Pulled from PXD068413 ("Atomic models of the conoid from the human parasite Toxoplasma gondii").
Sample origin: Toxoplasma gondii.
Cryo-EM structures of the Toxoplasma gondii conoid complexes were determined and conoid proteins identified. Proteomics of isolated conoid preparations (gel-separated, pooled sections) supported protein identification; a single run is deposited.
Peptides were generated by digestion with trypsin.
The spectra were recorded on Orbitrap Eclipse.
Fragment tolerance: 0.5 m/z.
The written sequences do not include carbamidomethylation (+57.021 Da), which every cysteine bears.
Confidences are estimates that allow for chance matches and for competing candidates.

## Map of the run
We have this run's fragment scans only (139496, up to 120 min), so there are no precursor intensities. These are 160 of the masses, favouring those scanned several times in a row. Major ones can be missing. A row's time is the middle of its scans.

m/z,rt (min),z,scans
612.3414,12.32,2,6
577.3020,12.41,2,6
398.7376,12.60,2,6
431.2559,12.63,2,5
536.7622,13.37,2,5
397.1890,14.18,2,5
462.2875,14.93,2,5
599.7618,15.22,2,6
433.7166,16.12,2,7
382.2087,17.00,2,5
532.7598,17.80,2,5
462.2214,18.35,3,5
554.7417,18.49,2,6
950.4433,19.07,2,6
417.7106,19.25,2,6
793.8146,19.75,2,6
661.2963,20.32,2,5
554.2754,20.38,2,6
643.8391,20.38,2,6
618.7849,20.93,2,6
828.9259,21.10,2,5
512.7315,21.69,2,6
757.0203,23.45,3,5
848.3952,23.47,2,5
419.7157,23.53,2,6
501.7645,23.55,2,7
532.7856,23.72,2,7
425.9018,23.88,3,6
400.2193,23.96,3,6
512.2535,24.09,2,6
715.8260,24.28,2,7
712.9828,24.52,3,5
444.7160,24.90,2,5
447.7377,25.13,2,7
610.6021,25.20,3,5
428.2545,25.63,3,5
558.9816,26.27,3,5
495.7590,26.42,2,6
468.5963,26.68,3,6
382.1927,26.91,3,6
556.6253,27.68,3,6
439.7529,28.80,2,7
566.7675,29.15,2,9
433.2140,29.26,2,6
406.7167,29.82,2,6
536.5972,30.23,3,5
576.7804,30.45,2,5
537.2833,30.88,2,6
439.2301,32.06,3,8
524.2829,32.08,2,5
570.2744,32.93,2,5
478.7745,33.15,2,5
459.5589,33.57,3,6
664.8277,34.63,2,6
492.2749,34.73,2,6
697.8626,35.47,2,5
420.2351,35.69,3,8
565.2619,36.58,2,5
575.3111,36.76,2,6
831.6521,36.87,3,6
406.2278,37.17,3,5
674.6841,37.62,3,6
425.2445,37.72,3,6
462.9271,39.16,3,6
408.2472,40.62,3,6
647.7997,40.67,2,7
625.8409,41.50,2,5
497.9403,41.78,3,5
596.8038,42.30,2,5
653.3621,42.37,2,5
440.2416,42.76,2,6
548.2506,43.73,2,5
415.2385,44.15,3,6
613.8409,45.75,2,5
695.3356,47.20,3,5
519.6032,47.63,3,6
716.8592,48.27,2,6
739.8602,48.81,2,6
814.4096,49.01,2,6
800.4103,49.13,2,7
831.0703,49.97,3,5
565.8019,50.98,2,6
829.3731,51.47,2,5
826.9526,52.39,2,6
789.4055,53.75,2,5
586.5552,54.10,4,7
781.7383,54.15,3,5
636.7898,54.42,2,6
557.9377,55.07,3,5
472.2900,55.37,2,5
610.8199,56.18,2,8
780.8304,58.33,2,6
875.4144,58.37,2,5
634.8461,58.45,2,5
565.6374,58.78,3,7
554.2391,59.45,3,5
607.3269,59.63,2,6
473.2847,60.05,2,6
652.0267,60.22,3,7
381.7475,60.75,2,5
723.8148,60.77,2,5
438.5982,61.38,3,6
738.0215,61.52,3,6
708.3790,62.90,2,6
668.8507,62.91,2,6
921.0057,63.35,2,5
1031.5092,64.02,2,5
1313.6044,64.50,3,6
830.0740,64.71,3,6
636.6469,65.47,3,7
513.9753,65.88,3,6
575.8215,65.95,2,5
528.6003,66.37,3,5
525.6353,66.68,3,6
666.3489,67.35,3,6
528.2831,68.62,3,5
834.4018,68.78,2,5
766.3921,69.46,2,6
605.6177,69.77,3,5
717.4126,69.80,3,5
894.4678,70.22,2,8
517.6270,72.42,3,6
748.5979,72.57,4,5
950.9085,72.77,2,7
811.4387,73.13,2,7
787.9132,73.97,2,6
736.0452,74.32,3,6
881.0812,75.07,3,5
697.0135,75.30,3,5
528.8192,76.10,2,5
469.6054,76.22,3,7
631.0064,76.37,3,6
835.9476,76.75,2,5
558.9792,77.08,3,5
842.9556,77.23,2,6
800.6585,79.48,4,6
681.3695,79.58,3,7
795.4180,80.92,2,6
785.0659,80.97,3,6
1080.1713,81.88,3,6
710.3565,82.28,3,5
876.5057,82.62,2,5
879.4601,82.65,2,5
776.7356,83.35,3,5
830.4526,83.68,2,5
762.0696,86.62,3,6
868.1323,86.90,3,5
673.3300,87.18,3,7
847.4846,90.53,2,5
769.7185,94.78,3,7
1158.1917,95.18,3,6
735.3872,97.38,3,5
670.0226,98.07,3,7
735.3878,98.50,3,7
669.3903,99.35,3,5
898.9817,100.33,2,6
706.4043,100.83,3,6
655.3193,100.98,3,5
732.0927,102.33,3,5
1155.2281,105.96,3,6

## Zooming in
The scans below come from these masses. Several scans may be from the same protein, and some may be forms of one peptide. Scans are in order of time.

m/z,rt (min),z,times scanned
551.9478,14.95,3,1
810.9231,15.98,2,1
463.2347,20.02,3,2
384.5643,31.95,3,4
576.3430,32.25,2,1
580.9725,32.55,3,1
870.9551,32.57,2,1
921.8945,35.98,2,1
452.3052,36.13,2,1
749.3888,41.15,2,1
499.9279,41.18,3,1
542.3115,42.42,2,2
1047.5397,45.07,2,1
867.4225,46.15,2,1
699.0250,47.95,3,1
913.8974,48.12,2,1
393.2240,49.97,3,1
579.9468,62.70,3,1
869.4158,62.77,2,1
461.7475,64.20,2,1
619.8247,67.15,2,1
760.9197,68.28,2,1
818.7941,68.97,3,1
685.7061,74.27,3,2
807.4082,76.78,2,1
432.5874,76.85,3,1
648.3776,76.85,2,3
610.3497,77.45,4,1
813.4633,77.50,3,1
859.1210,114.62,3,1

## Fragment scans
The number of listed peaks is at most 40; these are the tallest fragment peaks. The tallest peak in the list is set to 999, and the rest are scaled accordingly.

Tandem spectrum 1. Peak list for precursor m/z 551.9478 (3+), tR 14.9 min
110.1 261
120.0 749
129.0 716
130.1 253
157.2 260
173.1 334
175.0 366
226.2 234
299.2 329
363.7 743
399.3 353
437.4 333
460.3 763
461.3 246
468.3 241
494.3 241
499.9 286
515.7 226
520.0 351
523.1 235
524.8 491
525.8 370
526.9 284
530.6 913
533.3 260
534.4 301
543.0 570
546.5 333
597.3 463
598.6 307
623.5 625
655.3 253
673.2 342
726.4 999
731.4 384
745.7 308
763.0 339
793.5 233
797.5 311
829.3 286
Rank 1: KPTQAEAALM(ox)HPSEK
How sure: 99%
Source protein: Clathrin heavy chain (TGME49_290950, S8G8J0)
What each peak is:
y4: 460.3
y5: 597.3
b2: 226.2
b7: 726.4
b7++: 363.7
b8: 797.5
b8++: 399.3
a3 or y5++: 299.2
b6 or y12-H2O++: 655.3
H immonium: 110.1
y4 isotope: 461.3

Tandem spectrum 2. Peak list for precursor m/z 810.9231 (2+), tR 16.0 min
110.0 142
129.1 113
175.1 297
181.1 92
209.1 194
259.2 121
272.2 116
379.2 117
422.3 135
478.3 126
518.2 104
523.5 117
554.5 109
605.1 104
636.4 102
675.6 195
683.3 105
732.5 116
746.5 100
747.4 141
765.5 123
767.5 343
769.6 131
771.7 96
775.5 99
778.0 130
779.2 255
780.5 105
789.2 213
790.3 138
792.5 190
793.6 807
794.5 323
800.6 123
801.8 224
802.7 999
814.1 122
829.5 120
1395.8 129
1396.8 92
Rank 1: HAGLVASRPTCQAPR
How sure: 99%
Source protein: Apicomplexan specific, related protein (TGRH88_043580, A0A7J6K1F3)
What each peak is:
y1: 175.1
y2: 272.2
y6: 732.5
y7: 829.5
b2: 209.1
b4: 379.2
b5: 478.3
b7: 636.4
b8: 792.5
b13++: 675.6
y13-NH3: 1395.8
b8-NH3: 775.5
a2: 181.1
prec-H2O++: 801.8
y13-NH3 isotope: 1396.8

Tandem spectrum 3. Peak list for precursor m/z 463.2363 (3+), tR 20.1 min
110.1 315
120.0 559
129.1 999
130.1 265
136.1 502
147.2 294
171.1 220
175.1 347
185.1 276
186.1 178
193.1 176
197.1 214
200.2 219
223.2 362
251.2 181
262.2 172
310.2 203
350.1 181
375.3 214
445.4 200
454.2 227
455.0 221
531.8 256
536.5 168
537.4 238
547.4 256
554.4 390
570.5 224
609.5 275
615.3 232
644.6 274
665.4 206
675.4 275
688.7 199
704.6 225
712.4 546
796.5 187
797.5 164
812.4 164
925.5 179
Rank 1: IVLHNSDFSNNK
How sure: 80%
Source protein: Clathrin heavy chain (TGME49_290950, S8G8J0), if the peptide is right
What each peak is:
y1: 147.2
y3: 375.3
y5: 609.5
y8: 925.5
y9++: 531.8
y1-H2O: 129.1
a2: 185.1
H immonium: 110.1
F immonium: 120.0

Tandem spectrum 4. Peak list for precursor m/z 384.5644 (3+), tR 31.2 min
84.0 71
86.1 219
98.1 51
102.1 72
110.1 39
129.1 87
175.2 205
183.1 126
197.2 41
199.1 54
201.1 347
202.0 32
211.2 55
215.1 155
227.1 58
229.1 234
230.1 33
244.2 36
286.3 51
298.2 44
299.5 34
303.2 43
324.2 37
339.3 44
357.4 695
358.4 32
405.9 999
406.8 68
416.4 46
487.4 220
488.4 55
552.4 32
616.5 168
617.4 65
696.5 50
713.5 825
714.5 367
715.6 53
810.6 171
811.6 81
Rank 1: VELPPEAIKR
How sure: 99%
Source protein: Apicomplexan specific, related protein (TGRH88_043580, A0A7J6K1F3)
What each peak is:
y1: 175.2
y2: 303.2
y3: 416.4
y4: 487.4
y4++: 244.2
y5: 616.5
y6: 713.5
y6++: 357.4
y7: 810.6
y7++: 405.9
b2: 229.1
y2-NH3: 286.3
b2-H2O: 211.2
a2: 201.1
L/I immonium: 86.1
y4 isotope: 488.4
y5 isotope: 617.4
y6 isotope: 714.5
y7 isotope: 811.6

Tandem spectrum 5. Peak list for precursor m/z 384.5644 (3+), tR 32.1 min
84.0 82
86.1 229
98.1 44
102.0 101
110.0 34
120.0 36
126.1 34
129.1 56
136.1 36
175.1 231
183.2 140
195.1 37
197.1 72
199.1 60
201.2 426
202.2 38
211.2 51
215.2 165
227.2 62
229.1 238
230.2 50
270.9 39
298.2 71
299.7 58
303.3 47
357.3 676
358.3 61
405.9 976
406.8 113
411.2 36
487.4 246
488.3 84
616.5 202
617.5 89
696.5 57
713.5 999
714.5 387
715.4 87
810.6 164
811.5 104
Same precursor as scan 4. Shared peaks include that scan's y1, y2, y4, y5, y6, y6++, y7 and y7++.
Rank 1: VELPPEAIKR
How sure: 99%
Source protein: Apicomplexan specific, related protein (TGRH88_043580, A0A7J6K1F3)
What each peak is:
y1: 175.1
y2: 303.3
y4: 487.4
y5: 616.5
y6: 713.5
y6++: 357.3
y7: 810.6
y7++: 405.9
b2: 229.1
y5-H2O++: 299.7
y6-NH3: 696.5
b2-H2O: 211.2
a2: 201.2
L/I immonium: 86.1
y4 isotope: 488.3
y5 isotope: 617.5
y6 isotope: 714.5
y7 isotope: 811.5

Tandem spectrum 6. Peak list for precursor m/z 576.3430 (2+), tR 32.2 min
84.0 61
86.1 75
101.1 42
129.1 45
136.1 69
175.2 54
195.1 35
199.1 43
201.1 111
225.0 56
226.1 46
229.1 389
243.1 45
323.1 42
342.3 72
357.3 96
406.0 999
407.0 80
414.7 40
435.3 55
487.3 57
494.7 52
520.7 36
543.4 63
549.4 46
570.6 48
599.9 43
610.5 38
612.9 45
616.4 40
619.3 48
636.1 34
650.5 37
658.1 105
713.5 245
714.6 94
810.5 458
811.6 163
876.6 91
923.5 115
The same neutral mass as scan 4, at another charge. The peaks in common include scan 4's b2, y1, y4, y5, y6, y6++, y7 and y7++.
Rank 1: VELPPEAIKR
How sure: 99%
Source protein: Apicomplexan specific, related protein (TGRH88_043580, A0A7J6K1F3)
What each peak is:
y1: 175.2
y4: 487.3
y5: 616.4
y6: 713.5
y6++: 357.3
y7: 810.5
y7++: 406.0
y8: 923.5
b2: 229.1
b3: 342.3
a2: 201.1
L/I immonium: 86.1
y6 isotope: 714.6
y7 isotope: 811.6

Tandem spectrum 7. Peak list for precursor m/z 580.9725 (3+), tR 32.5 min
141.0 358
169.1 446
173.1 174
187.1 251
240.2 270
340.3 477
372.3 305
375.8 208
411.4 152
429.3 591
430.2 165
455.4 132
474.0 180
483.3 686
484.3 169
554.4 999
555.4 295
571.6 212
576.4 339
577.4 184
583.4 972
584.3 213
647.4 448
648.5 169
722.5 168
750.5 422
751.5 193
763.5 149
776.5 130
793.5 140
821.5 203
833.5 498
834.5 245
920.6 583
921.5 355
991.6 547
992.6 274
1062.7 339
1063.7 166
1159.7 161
Rank 1: SRAPAVPAASGEAFGPQK
How sure: 99%
Source protein: Apicomplexan specific, related protein (TGRH88_043580, A0A7J6K1F3)
What each peak is:
y3: 372.3
y4: 429.3
y5: 576.4
y6: 647.4
y7: 776.5
y8: 833.5
y9: 920.6
y10: 991.6
y11: 1062.7
y12: 1159.7
b7++: 340.3
b8: 750.5
b8++: 375.8
b9: 821.5
b9++: 411.4
b13++: 583.4
y12-H2O++: 571.6
a6: 554.4
a8: 722.5
b5 or b11++: 483.3
y4 isotope: 430.2
y6 isotope: 648.5
b8 isotope: 751.5
y8 isotope: 834.5
y9 isotope: 921.5
y10 isotope: 992.6
y11 isotope: 1063.7

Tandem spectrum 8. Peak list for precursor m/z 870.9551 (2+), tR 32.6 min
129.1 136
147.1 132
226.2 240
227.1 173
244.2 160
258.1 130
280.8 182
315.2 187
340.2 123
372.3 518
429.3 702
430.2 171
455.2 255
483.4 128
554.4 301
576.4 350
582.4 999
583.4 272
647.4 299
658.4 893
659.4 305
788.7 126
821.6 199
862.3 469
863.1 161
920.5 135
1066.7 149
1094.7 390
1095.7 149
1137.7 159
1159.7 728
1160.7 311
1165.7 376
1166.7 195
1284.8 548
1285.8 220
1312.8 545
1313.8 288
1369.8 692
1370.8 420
The same neutral mass as scan 7, in a different charge state and at about the same time. The peaks in common include scan 7's b9, y3, y4, y5, y6, y9 and y12.
Rank 1: SRAPAVPAASGEAFGPQK
How sure: 99%
Source protein: Apicomplexan specific, related protein (TGRH88_043580, A0A7J6K1F3)
What each peak is:
y1: 147.1
y3: 372.3
y4: 429.3
y5: 576.4
y6: 647.4
y9: 920.5
y12: 1159.7
b2: 244.2
b3: 315.2
b5: 483.4
b6: 582.4
b9: 821.6
b12: 1094.7
b13: 1165.7
b14: 1312.8
b15: 1369.8
y1-H2O: 129.1
y2-NH3: 258.1
b2-H2O: 226.2
a6: 554.4
a13: 1137.7
a5 or b10++: 455.2
prec-H2O++: 862.3
y4 isotope: 430.2
b6 isotope: 583.4
b12 isotope: 1095.7
y12 isotope: 1160.7
b13 isotope: 1166.7
b14 isotope: 1313.8
b15 isotope: 1370.8

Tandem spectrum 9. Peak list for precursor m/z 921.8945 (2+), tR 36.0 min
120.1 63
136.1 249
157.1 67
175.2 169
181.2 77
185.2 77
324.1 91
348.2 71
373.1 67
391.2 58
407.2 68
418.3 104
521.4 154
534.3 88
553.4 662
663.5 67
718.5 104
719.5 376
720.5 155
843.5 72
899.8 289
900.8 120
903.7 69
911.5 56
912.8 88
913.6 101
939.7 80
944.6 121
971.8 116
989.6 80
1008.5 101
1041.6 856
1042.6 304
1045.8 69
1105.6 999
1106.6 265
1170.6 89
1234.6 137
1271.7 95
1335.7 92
Rank 1: ALYCTEPPTM(ox)EACQR
How sure: 99%
Source protein: Apicomplexan specific, related protein (TGRH88_043580, A0A7J6K1F3)
What each peak is:
y1: 175.2
y4: 534.3
y5: 663.5
y7: 911.5
y8: 1008.5
y9: 1105.6
y9++: 553.4
y10: 1234.6
y11: 1335.7
b2: 185.2
b3: 348.2
prec-H2O++: 912.8
Y immonium: 136.1
y9 isotope: 1106.6

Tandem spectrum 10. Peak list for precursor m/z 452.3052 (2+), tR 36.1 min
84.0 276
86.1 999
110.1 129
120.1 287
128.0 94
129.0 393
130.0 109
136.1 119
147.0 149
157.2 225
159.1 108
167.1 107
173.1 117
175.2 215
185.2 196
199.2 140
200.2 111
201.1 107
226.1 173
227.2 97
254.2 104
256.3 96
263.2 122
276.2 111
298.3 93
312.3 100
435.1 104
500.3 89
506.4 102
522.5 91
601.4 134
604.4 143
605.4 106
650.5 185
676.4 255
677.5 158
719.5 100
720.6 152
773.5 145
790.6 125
Rank 1: LAALLFKK
How sure: 50%
Source protein: Clathrin heavy chain (TGME49_290950, S8G8J0), if the peptide is right
What each peak is:
y1: 147.0
y6: 719.5
y7: 790.6
b2: 185.2
b3: 256.3
y1-H2O: 129.0
y7-NH3: 773.5
b2-H2O: 167.1
a2: 157.2
F immonium: 120.1

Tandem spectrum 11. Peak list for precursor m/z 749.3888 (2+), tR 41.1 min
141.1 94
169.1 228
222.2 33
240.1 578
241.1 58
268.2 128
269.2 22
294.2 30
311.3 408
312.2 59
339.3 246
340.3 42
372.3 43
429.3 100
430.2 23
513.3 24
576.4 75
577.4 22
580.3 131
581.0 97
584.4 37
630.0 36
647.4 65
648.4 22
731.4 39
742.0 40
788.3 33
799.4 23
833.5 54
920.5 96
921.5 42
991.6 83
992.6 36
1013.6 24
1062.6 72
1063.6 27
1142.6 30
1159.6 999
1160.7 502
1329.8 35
Relative to scan 8, this peptide measures about 243.13 Da lighter. Shared peaks include that scan's y3, y4, y5, y9 and y12. Shifted by that mass: that scan's b5 to 240.1 (b3 here), b6 to 339.3 (b4 here).
Rank 1: APAVPAASGEAFGPQK
How sure: 99%
Source protein: Apicomplexan specific, related protein (TGRH88_043580, A0A7J6K1F3)
What each peak is:
y3: 372.3
y4: 429.3
y5: 576.4
y9: 920.5
y10: 991.6
y11: 1062.6
y12: 1159.6
y12++: 580.3
y13++: 630.0
y14: 1329.8
b2: 169.1
b3: 240.1
b4: 339.3
y12-NH3: 1142.6
b3-H2O: 222.2
a2: 141.1
a4: 311.3
y4 isotope: 430.2
y5 isotope: 577.4
y9 isotope: 921.5
y10 isotope: 992.6
y11 isotope: 1063.6
y12 isotope: 1160.7

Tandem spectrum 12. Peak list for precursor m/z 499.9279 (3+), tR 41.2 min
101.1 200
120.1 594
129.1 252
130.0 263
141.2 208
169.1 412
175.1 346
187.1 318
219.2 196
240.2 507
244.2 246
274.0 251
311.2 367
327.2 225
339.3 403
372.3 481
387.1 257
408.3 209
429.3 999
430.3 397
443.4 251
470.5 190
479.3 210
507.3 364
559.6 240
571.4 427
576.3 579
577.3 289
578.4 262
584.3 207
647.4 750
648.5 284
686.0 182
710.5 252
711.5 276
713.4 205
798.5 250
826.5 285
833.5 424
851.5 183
Same neutral mass as scan 11, in a different charge state and at about the same time. The peaks in common include scan 11's b2, b3, b4, y3, y4 and y5.
Rank 1: APAVPAASGEAFGPQK
How sure: 99%
Source protein: Apicomplexan specific, related protein (TGRH88_043580, A0A7J6K1F3)
What each peak is:
y3: 372.3
y4: 429.3
y5: 576.3
y6: 647.4
y8: 833.5
b2: 169.1
b3: 240.2
b4: 339.3
b6: 507.3
b10: 851.5
y1-NH3: 130.0
a2: 141.2
a5 or y8-H2O++: 408.3
F immonium: 120.1
y4 isotope: 430.3
y5 isotope: 577.3
y6 isotope: 648.5

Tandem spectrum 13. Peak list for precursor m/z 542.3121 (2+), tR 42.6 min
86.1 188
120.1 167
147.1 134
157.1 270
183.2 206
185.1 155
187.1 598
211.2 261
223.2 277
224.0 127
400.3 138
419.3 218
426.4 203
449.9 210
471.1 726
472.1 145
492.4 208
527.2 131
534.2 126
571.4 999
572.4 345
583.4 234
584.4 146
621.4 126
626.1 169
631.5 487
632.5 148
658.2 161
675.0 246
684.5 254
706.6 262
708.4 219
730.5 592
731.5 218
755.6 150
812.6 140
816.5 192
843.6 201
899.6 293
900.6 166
Rank 1: SPSQLPISVR
How sure: 90%
Source protein: Apicomplexan specific, related protein (TGRH88_043580, A0A7J6K1F3)
What each peak is:
y5: 571.4
y6: 684.5
y7: 812.6
y8: 899.6
b2: 185.1
b4: 400.3
a2 or y1-H2O: 157.1
L/I immonium: 86.1
y5 isotope: 572.4
y8 isotope: 900.6

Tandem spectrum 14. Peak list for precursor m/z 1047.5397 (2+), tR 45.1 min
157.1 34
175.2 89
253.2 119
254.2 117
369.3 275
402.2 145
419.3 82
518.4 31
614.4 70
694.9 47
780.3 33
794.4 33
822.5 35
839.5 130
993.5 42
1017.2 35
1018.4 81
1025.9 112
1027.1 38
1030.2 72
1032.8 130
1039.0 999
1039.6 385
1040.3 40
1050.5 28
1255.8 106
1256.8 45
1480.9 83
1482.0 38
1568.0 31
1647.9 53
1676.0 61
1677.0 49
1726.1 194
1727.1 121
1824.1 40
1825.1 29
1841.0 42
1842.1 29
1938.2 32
Rank 1: RPDSASPQPGPVQASTVPFR
How sure: 99%
Source protein: Apicomplexan specific, related protein (TGRH88_043580, A0A7J6K1F3)
What each peak is:
y1: 175.2
y3: 419.3
y4: 518.4
y12: 1255.8
y14: 1480.9
y15: 1568.0
y17: 1726.1
y18: 1841.0
y19: 1938.2
b3: 369.3
b6: 614.4
b8: 839.5
b10: 993.5
b14++: 694.9
b17: 1676.0
y1-H2O: 157.1
y3-NH3: 402.2
b8-NH3: 822.5
a17: 1647.9
prec-H2O++: 1039.0
y12 isotope: 1256.8
y14 isotope: 1482.0
b17 isotope: 1677.0
y17 isotope: 1727.1
y18 isotope: 1842.1

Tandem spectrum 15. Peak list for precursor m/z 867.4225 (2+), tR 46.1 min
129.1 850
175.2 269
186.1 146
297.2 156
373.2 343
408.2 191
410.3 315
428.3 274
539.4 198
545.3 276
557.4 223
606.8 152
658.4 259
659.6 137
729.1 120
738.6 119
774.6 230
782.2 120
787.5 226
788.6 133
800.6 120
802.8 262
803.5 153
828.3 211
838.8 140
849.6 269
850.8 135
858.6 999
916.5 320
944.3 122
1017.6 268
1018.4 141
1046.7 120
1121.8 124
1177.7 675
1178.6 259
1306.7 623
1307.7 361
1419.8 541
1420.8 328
Rank 1: EGKLECTEELGDVVR
How sure: 99%
Source protein: Clathrin heavy chain (TGME49_290950, S8G8J0)
What each peak is:
y1: 175.2
y3: 373.2
y5: 545.3
y6: 658.4
y7: 787.5
y8: 916.5
y9: 1017.6
y10: 1177.7
y11: 1306.7
y12: 1419.8
y13++: 774.6
b4: 428.3
b5: 557.4
b3-H2O: 297.2
b4-H2O: 410.3
b5-H2O: 539.4
prec-H2O++: 858.6
y7 isotope: 788.6
y9 isotope: 1018.4
y10 isotope: 1178.6
y11 isotope: 1307.7
y12 isotope: 1420.8

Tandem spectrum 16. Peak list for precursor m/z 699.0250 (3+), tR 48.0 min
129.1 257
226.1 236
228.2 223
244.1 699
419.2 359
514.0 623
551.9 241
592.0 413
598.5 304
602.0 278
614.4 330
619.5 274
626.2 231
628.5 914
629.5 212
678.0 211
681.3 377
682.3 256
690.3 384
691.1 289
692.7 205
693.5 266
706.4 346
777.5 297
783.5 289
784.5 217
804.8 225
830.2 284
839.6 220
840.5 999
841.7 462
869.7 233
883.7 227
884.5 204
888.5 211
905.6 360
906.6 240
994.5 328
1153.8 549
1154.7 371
Rank 1: RPDSASPQ(deam)PGPVQASTVPFR
How sure: 90%
Source protein: Apicomplexan specific, related protein (TGRH88_043580, A0A7J6K1F3)
What each peak is:
y3: 419.2
y6: 706.4
y7: 777.5
y8: 905.6
y12++: 628.5
b6: 614.4
b8: 840.5
b10: 994.5
y8-NH3: 888.5
b17-H2O++: 830.2
a1: 129.1
y5 or y12-H2O++: 619.5
b8 isotope: 841.7
y8 isotope: 906.6

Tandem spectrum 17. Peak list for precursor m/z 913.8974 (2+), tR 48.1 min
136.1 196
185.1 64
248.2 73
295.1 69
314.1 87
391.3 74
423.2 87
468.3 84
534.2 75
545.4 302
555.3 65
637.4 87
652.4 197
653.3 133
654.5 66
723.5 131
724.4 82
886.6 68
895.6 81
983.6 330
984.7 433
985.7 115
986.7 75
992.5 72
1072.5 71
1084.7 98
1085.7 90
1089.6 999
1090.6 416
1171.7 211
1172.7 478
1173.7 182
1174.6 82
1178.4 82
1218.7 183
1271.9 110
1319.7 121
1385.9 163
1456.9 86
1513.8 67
Relative to scan 9, this peptide measures about 15.99 Da lighter. Recurring here: that scan's b2 and y4. Shifted by that mass, divided by the ion's charge: scan 9's y7 to 895.6, y8 to 992.5, y9 to 1089.6, y9++ to 545.4, y10 to 1218.7.
Rank 1: ALYCTEPPTMEACQR
How sure: 99%
Source protein: Apicomplexan specific, related protein (TGRH88_043580, A0A7J6K1F3)
What each peak is:
y4: 534.2
y7: 895.6
y8: 992.5
y9: 1089.6
y9++: 545.4
y10: 1218.7
y11: 1319.7
b2: 185.1
y9-NH3: 1072.5
Y immonium: 136.1
y9 isotope: 1090.6

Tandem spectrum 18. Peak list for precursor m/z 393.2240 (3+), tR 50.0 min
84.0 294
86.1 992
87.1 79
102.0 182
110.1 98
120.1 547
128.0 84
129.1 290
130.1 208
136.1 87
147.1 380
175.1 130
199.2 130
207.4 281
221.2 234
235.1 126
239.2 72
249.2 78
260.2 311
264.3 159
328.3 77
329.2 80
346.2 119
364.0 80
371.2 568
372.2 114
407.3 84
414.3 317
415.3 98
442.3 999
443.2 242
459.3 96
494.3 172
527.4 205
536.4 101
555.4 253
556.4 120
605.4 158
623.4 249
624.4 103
Rank 1: VRDAIESFLK
How sure: 95%
Source protein: Clathrin heavy chain (TGME49_290950, S8G8J0)
What each peak is:
y1: 147.1
y2: 260.2
y3: 407.3
y4: 494.3
y5: 623.4
b3: 371.2
b4: 442.3
b5: 555.4
b2-NH3: 239.2
a4: 414.3
L/I immonium: 86.1
F immonium: 120.1
b3 isotope: 372.2
b4 isotope: 443.2
b5 isotope: 556.4
y5 isotope: 624.4

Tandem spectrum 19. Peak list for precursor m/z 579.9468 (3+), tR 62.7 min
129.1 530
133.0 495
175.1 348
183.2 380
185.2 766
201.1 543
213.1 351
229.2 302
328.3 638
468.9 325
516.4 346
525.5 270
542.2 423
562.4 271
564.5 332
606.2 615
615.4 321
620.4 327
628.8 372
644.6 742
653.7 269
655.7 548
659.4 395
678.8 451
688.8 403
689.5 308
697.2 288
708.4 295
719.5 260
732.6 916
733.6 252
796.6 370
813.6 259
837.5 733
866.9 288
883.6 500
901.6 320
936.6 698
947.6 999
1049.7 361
Rank 1: GGCSAQQLVEEFEKR
How sure: 99%
Source protein: Clathrin heavy chain (TGME49_290950, S8G8J0)
What each peak is:
y1: 175.1
y5: 708.4
y6: 837.5
y7: 936.6
y7++: 468.9
y8: 1049.7
y8++: 525.5
y10++: 653.7
y11++: 688.8
y12++: 732.6
y13+++: 542.2
b9: 901.6
y4-NH3: 562.4

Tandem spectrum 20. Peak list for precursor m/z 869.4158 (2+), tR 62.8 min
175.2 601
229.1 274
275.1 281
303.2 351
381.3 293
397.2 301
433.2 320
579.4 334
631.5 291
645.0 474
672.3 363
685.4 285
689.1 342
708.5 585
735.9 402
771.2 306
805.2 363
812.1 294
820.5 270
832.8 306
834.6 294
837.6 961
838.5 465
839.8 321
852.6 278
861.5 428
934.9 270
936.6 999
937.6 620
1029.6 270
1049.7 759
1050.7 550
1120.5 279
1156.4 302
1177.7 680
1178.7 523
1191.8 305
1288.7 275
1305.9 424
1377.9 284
The same neutral mass as scan 19, at another charge and at about the same time. The peaks in common include scan 19's y1, y5, y6, y7, y8 and y11++.
Rank 1: GGCSAQQLVEEFEKR
How sure: 99%
Source protein: Clathrin heavy chain (TGME49_290950, S8G8J0)
What each peak is:
y1: 175.2
y2: 303.2
y4: 579.4
y5: 708.5
y6: 837.6
y7: 936.6
y8: 1049.7
y9: 1177.7
y10: 1305.9
y11++: 689.1
b3: 275.1
b5: 433.2
y6-NH3: 820.5
b7-NH3: 672.3
y10-NH3 or b12-H2O: 1288.7
y6 isotope: 838.5
y7 isotope: 937.6
y8 isotope: 1050.7
y9 isotope: 1178.7

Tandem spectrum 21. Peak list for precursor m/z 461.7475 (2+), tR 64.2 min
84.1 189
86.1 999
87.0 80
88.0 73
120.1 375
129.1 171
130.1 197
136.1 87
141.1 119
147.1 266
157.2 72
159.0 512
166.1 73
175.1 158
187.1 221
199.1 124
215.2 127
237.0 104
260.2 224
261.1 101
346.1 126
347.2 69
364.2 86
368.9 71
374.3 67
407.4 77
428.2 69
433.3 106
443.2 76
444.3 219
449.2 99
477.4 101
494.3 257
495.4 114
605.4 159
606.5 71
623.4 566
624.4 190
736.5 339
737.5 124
Compared with scan 18, the neutral mass is about 255.17 Da lighter. Recurring here: that scan's y1, y2, y3, y4 and y5. Moved by the same mass: that scan's b4 to 187.1 (b2 here).
Rank 1: DAIESFLK
How sure: 99%
Source protein: Clathrin heavy chain (TGME49_290950, S8G8J0)
What each peak is:
y1: 147.1
y2: 260.2
y3: 407.4
y4: 494.3
y5: 623.4
y6: 736.5
y6++: 368.9
b2: 187.1
y1-H2O: 129.1
y1-NH3: 130.1
y5-H2O: 605.4
a2: 159.0
L/I immonium: 86.1
F immonium: 120.1
y4 isotope: 495.4
y5-H2O isotope: 606.5
y5 isotope: 624.4
y6 isotope: 737.5

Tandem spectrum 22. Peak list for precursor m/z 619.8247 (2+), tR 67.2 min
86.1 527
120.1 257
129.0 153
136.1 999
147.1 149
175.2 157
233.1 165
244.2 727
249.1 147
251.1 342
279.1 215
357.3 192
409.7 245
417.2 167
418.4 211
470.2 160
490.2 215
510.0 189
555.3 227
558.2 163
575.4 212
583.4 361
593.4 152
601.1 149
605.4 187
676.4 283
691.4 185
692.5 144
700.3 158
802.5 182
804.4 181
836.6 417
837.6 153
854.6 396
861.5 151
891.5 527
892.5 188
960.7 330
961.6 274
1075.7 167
Rank 1: YDGTNLAFLPK
How sure: 99%
Source protein: Apicomplexan specific, related protein (TGRH88_043580, A0A7J6K1F3)
What each peak is:
y1: 147.1
y2: 244.2
y3: 357.3
y5: 575.4
y7: 802.5
y9: 960.7
y10: 1075.7
b2: 279.1
a2: 251.1
L/I immonium: 86.1
F immonium: 120.1

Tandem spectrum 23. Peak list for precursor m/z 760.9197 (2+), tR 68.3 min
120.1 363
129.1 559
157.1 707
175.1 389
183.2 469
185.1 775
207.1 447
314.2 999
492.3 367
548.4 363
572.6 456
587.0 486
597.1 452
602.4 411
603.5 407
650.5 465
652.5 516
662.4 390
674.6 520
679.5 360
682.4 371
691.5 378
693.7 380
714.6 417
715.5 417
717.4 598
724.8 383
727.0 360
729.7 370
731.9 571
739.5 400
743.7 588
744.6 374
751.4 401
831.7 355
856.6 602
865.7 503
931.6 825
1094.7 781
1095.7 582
Rank 1: ALELYTDIADIKR
How sure: 99%
Source protein: Clathrin heavy chain (TGME49_290950, S8G8J0)
What each peak is:
y1: 175.1
y5: 602.4
y6: 715.5
y8: 931.6
y9: 1094.7
b2: 185.1
b3: 314.2
b6: 691.5
a2 or y1-H2O: 157.1
y9 isotope: 1095.7

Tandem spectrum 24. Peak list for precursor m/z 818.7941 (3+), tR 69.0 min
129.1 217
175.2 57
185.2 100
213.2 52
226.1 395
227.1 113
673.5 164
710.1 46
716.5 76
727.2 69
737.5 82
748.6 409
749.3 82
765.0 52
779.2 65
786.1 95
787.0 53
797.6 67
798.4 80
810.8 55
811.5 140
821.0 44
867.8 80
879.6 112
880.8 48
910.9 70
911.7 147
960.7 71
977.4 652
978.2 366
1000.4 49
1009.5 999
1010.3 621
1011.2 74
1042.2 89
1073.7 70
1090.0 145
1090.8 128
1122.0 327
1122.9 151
Rank 1: VLPKPVSIFAYAM(ox)QRPAPTPVR
How sure: 90%
Source protein: Apicomplexan specific, related protein (TGRH88_043580, A0A7J6K1F3)
What each peak is:
y1: 175.2
y14++: 810.8
y15++: 867.8
y16++: 910.9
y17++: 960.7
y18++: 1009.5
y20++: 1122.0
y20+++: 748.6
y21+++: 786.1
b2: 213.2
a2: 185.2
y7 or y13++: 737.5

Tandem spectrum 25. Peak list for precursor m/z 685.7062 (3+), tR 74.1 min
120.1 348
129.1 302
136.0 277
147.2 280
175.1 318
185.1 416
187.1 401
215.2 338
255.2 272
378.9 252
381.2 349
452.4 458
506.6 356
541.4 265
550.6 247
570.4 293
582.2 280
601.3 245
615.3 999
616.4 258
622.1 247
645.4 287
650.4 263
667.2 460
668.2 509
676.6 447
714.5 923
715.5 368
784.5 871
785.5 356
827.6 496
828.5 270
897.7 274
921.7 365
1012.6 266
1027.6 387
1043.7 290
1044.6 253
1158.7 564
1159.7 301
Rank 1: ITVKDQVIDSELVYAYAK
How sure: 99%
Source protein: Clathrin heavy chain (TGME49_290950, S8G8J0)
What each peak is:
y1: 147.2
y3: 381.2
y4: 452.4
y6: 714.5
y7: 827.6
y9: 1043.7
y10: 1158.7
b2: 215.2
b7: 784.5
b8: 897.7
b9: 1012.6
b10++: 550.6
y1-H2O: 129.1
b10-H2O++: 541.4
y5 or b11++: 615.3
Y immonium: 136.0
y6 isotope: 715.5
b7 isotope: 785.5
y7 isotope: 828.5
y10 isotope: 1159.7

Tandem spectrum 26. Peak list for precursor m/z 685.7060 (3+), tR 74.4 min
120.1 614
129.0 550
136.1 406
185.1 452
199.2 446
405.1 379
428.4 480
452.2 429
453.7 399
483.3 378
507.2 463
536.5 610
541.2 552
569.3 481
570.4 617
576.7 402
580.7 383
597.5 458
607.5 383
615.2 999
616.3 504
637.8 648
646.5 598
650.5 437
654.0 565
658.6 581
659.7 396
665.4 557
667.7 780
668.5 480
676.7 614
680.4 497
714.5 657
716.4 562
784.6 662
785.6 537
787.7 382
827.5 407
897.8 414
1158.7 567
Same precursor as scan 25 and at about the same time. The peaks in common include scan 25's b7, b8, y4, y6, y7 and y10.
Rank 1: ITVKDQVIDSELVYAYAK
How sure: 90%
Source protein: Clathrin heavy chain (TGME49_290950, S8G8J0)
What each peak is:
y4: 452.2
y6: 714.5
y7: 827.5
y10: 1158.7
b7: 784.6
b8: 897.8
b9++: 507.2
b11++ or y5: 615.2
Y immonium: 136.1

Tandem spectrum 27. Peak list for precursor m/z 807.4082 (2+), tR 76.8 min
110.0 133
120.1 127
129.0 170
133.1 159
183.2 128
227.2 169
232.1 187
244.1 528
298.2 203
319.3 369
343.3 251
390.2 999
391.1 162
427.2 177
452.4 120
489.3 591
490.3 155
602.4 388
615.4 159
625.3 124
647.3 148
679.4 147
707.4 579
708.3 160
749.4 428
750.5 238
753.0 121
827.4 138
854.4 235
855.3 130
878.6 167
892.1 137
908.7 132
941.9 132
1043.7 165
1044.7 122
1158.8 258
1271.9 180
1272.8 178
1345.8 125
Against scan 26, the neutral mass is about 441.29 Da lighter. The peaks in common include scan 26's y4, y7 and y10. Moved by the same mass: scan 26's b7 to 343.3 (b3 here).
Rank 1: DQVIDSELVYAYAK
How sure: 99%
Source protein: Clathrin heavy chain (TGME49_290950, S8G8J0)
What each peak is:
y4: 452.4
y5: 615.4
y7: 827.4
y9: 1043.7
y10: 1158.8
y11: 1271.9
b2: 244.1
b3: 343.3
b2-NH3: 227.2
y9 isotope: 1044.7
y11 isotope: 1272.8

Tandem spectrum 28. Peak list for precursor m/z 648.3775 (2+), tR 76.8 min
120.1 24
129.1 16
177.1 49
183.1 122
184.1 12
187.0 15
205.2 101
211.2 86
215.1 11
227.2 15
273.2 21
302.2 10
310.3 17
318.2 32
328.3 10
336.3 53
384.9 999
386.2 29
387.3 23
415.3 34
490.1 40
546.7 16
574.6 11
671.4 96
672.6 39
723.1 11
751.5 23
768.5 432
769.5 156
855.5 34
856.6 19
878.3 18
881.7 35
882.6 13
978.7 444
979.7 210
Rank 1: GFIPLPPSIQAR
How sure: 99%
Source protein: Apicomplexan specific, related protein (TGRH88_043580, A0A7J6K1F3)
What each peak is:
y6: 671.4
y6++: 336.3
y7: 768.5
y7++: 384.9
y8: 881.7
y9: 978.7
y9++: 490.1
b2: 205.2
b3: 318.2
b4: 415.3
y7-NH3: 751.5
a2: 177.1
F immonium: 120.1
y6 isotope: 672.6
y7 isotope: 769.5
y8 isotope: 882.6
y9 isotope: 979.7

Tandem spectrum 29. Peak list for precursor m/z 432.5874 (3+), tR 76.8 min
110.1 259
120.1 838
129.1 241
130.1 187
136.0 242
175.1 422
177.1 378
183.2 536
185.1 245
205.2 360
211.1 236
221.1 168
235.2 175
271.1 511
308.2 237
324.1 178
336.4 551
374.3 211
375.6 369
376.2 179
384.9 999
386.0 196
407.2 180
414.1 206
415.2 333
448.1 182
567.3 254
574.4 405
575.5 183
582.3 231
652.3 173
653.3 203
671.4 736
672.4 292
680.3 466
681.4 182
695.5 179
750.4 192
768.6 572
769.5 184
The same neutral mass as scan 28, at another charge and at about the same time. The peaks in common include that scan's b2, b4, y6, y6++, y7 and y7++.
Rank 1: GFIPLPPSIQAR
How sure: 99%
Source protein: Apicomplexan specific, related protein (TGRH88_043580, A0A7J6K1F3)
What each peak is:
y1: 175.1
y3: 374.3
y5: 574.4
y6: 671.4
y6++: 336.4
y7: 768.6
y7++: 384.9
b2: 205.2
b4: 415.2
y7-H2O: 750.4
a2: 177.1
F immonium: 120.1
y5 isotope: 575.5
y6 isotope: 672.4
y7 isotope: 769.5

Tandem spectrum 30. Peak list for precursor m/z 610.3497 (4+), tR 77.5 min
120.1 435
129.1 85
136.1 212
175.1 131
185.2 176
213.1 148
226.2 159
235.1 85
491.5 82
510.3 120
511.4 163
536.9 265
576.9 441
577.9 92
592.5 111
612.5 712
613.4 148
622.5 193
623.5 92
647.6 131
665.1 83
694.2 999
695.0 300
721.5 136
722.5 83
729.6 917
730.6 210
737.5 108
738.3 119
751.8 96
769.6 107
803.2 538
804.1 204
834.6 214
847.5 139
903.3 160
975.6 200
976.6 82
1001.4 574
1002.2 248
Relative to scan 24, this peptide measures about 15.99 Da lighter. The peaks in common include that scan's b2 and y1. Moved by the same mass, divided by the ion's charge: that scan's y14++ to 803.2, y16++ to 903.3, y18++ to 1001.4.
Rank 1: VLPKPVSIFAYAMQRPAPTPVR
How sure: 99%
Source protein: Apicomplexan specific, related protein (TGRH88_043580, A0A7J6K1F3)
What each peak is:
y1: 175.1
y7: 737.5
y9++: 511.4
y10++: 576.9
y11++: 612.5
y12++: 694.2
y13++: 729.6
y14++: 803.2
y16++: 903.3
y18++: 1001.4
b2: 213.1
b7: 721.5
b8: 834.6
b9++: 491.5
y6-H2O: 622.5
a2: 185.2
F immonium: 120.1
Y immonium: 136.1
y6-H2O isotope: 623.5
b7 isotope: 722.5

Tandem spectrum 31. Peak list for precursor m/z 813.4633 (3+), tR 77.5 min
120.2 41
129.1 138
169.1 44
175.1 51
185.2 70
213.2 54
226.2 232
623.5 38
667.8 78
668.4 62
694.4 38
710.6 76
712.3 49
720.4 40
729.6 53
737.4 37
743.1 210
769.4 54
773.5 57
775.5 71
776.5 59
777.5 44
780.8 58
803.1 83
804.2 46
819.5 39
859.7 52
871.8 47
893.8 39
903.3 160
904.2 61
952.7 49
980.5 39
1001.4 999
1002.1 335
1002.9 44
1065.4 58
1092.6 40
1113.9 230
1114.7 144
The same neutral mass as scan 30, at another charge and at about the same time. Recurring here: that scan's b2, y1, y7, y13++, y14++, y16++ and y18++.
Rank 1: VLPKPVSIFAYAMQRPAPTPVR
How sure: 99%
Source protein: Apicomplexan specific, related protein (TGRH88_043580, A0A7J6K1F3)
What each peak is:
y1: 175.1
y7: 737.4
y13++: 729.6
y14++: 803.1
y15++: 859.7
y16++: 903.3
y17++: 952.7
y18++: 1001.4
y18+++: 667.8
y19++: 1065.4
y19+++: 710.6
y20++: 1113.9
y20+++: 743.1
b2: 213.2
b14++: 773.5
a2: 185.2
F immonium: 120.2

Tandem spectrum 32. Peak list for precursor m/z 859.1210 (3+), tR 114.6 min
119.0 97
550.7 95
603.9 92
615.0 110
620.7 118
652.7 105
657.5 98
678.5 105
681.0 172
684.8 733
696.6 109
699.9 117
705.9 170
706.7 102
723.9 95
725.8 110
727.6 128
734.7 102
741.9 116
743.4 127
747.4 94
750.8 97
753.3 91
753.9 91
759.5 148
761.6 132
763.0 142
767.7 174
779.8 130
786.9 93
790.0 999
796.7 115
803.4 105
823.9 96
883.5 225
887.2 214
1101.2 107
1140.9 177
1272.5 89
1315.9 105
Rank 1: unidentified

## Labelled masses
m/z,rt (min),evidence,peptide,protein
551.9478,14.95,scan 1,KPTQAEAALM(ox)HPSEK,Clathrin heavy chain (S8G8J0)
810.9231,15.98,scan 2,HAGLVASRPTCQAPR,"Apicomplexan specific, related protein (A0A7J6K1F3)"
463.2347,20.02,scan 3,IVLHNSDFSNNK (uncertain),"Clathrin heavy chain (S8G8J0), if the peptide is right"
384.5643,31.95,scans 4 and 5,VELPPEAIKR,"Apicomplexan specific, related protein (A0A7J6K1F3)"
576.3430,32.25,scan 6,VELPPEAIKR,"Apicomplexan specific, related protein (A0A7J6K1F3)"
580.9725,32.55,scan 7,SRAPAVPAASGEAFGPQK,"Apicomplexan specific, related protein (A0A7J6K1F3)"
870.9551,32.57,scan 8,SRAPAVPAASGEAFGPQK,"Apicomplexan specific, related protein (A0A7J6K1F3)"
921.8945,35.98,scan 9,ALYCTEPPTM(ox)EACQR,"Apicomplexan specific, related protein (A0A7J6K1F3)"
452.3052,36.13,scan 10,LAALLFKK (uncertain),"Clathrin heavy chain (S8G8J0), if the peptide is right"
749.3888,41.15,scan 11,APAVPAASGEAFGPQK,"Apicomplexan specific, related protein (A0A7J6K1F3)"
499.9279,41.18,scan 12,APAVPAASGEAFGPQK,"Apicomplexan specific, related protein (A0A7J6K1F3)"
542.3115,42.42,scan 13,SPSQLPISVR,"Apicomplexan specific, related protein (A0A7J6K1F3)"
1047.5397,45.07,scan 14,RPDSASPQPGPVQASTVPFR,"Apicomplexan specific, related protein (A0A7J6K1F3)"
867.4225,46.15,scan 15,EGKLECTEELGDVVR,Clathrin heavy chain (S8G8J0)
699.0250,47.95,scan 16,RPDSASPQ(deam)PGPVQASTVPFR,"Apicomplexan specific, related protein (A0A7J6K1F3)"
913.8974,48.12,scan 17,ALYCTEPPTMEACQR,"Apicomplexan specific, related protein (A0A7J6K1F3)"
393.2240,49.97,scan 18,VRDAIESFLK,Clathrin heavy chain (S8G8J0)
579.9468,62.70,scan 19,GGCSAQQLVEEFEKR,Clathrin heavy chain (S8G8J0)
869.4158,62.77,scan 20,GGCSAQQLVEEFEKR,Clathrin heavy chain (S8G8J0)
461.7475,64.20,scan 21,DAIESFLK,Clathrin heavy chain (S8G8J0)
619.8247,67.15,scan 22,YDGTNLAFLPK,"Apicomplexan specific, related protein (A0A7J6K1F3)"
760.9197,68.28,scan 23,ALELYTDIADIKR,Clathrin heavy chain (S8G8J0)
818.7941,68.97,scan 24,VLPKPVSIFAYAM(ox)QRPAPTPVR,"Apicomplexan specific, related protein (A0A7J6K1F3)"
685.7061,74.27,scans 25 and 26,ITVKDQVIDSELVYAYAK,Clathrin heavy chain (S8G8J0)
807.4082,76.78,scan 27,DQVIDSELVYAYAK,Clathrin heavy chain (S8G8J0)
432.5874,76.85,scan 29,GFIPLPPSIQAR,"Apicomplexan specific, related protein (A0A7J6K1F3)"
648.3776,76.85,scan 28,GFIPLPPSIQAR,"Apicomplexan specific, related protein (A0A7J6K1F3)"
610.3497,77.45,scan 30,VLPKPVSIFAYAMQRPAPTPVR,"Apicomplexan specific, related protein (A0A7J6K1F3)"
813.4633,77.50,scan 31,VLPKPVSIFAYAMQRPAPTPVR,"Apicomplexan specific, related protein (A0A7J6K1F3)"
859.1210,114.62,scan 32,unassigned,-

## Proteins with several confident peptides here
- Scans 1, 15, 18, 19, 20, 21, 23, 25, 26 and 27: 8 peptides of Clathrin heavy chain (TGME49_290950, S8G8J0). These scans cover residues 75-89, 484-498, 656-668, 868-882, 1158-1167 and 1201-1218 of its 1731 residues. Scans 3 and 10 may belong here too.
- Scans 2, 4, 5, 6, 7, 8, 9, 11, 12, 13, 14, 16, 17, 22, 24, 28, 29, 30 and 31: 10 peptides of Apicomplexan specific, related protein (TGRH88_043580, A0A7J6K1F3). These scans cover residues 773-792, 804-823, 828-893, 951-965 and 977-988 of its 1003 residues.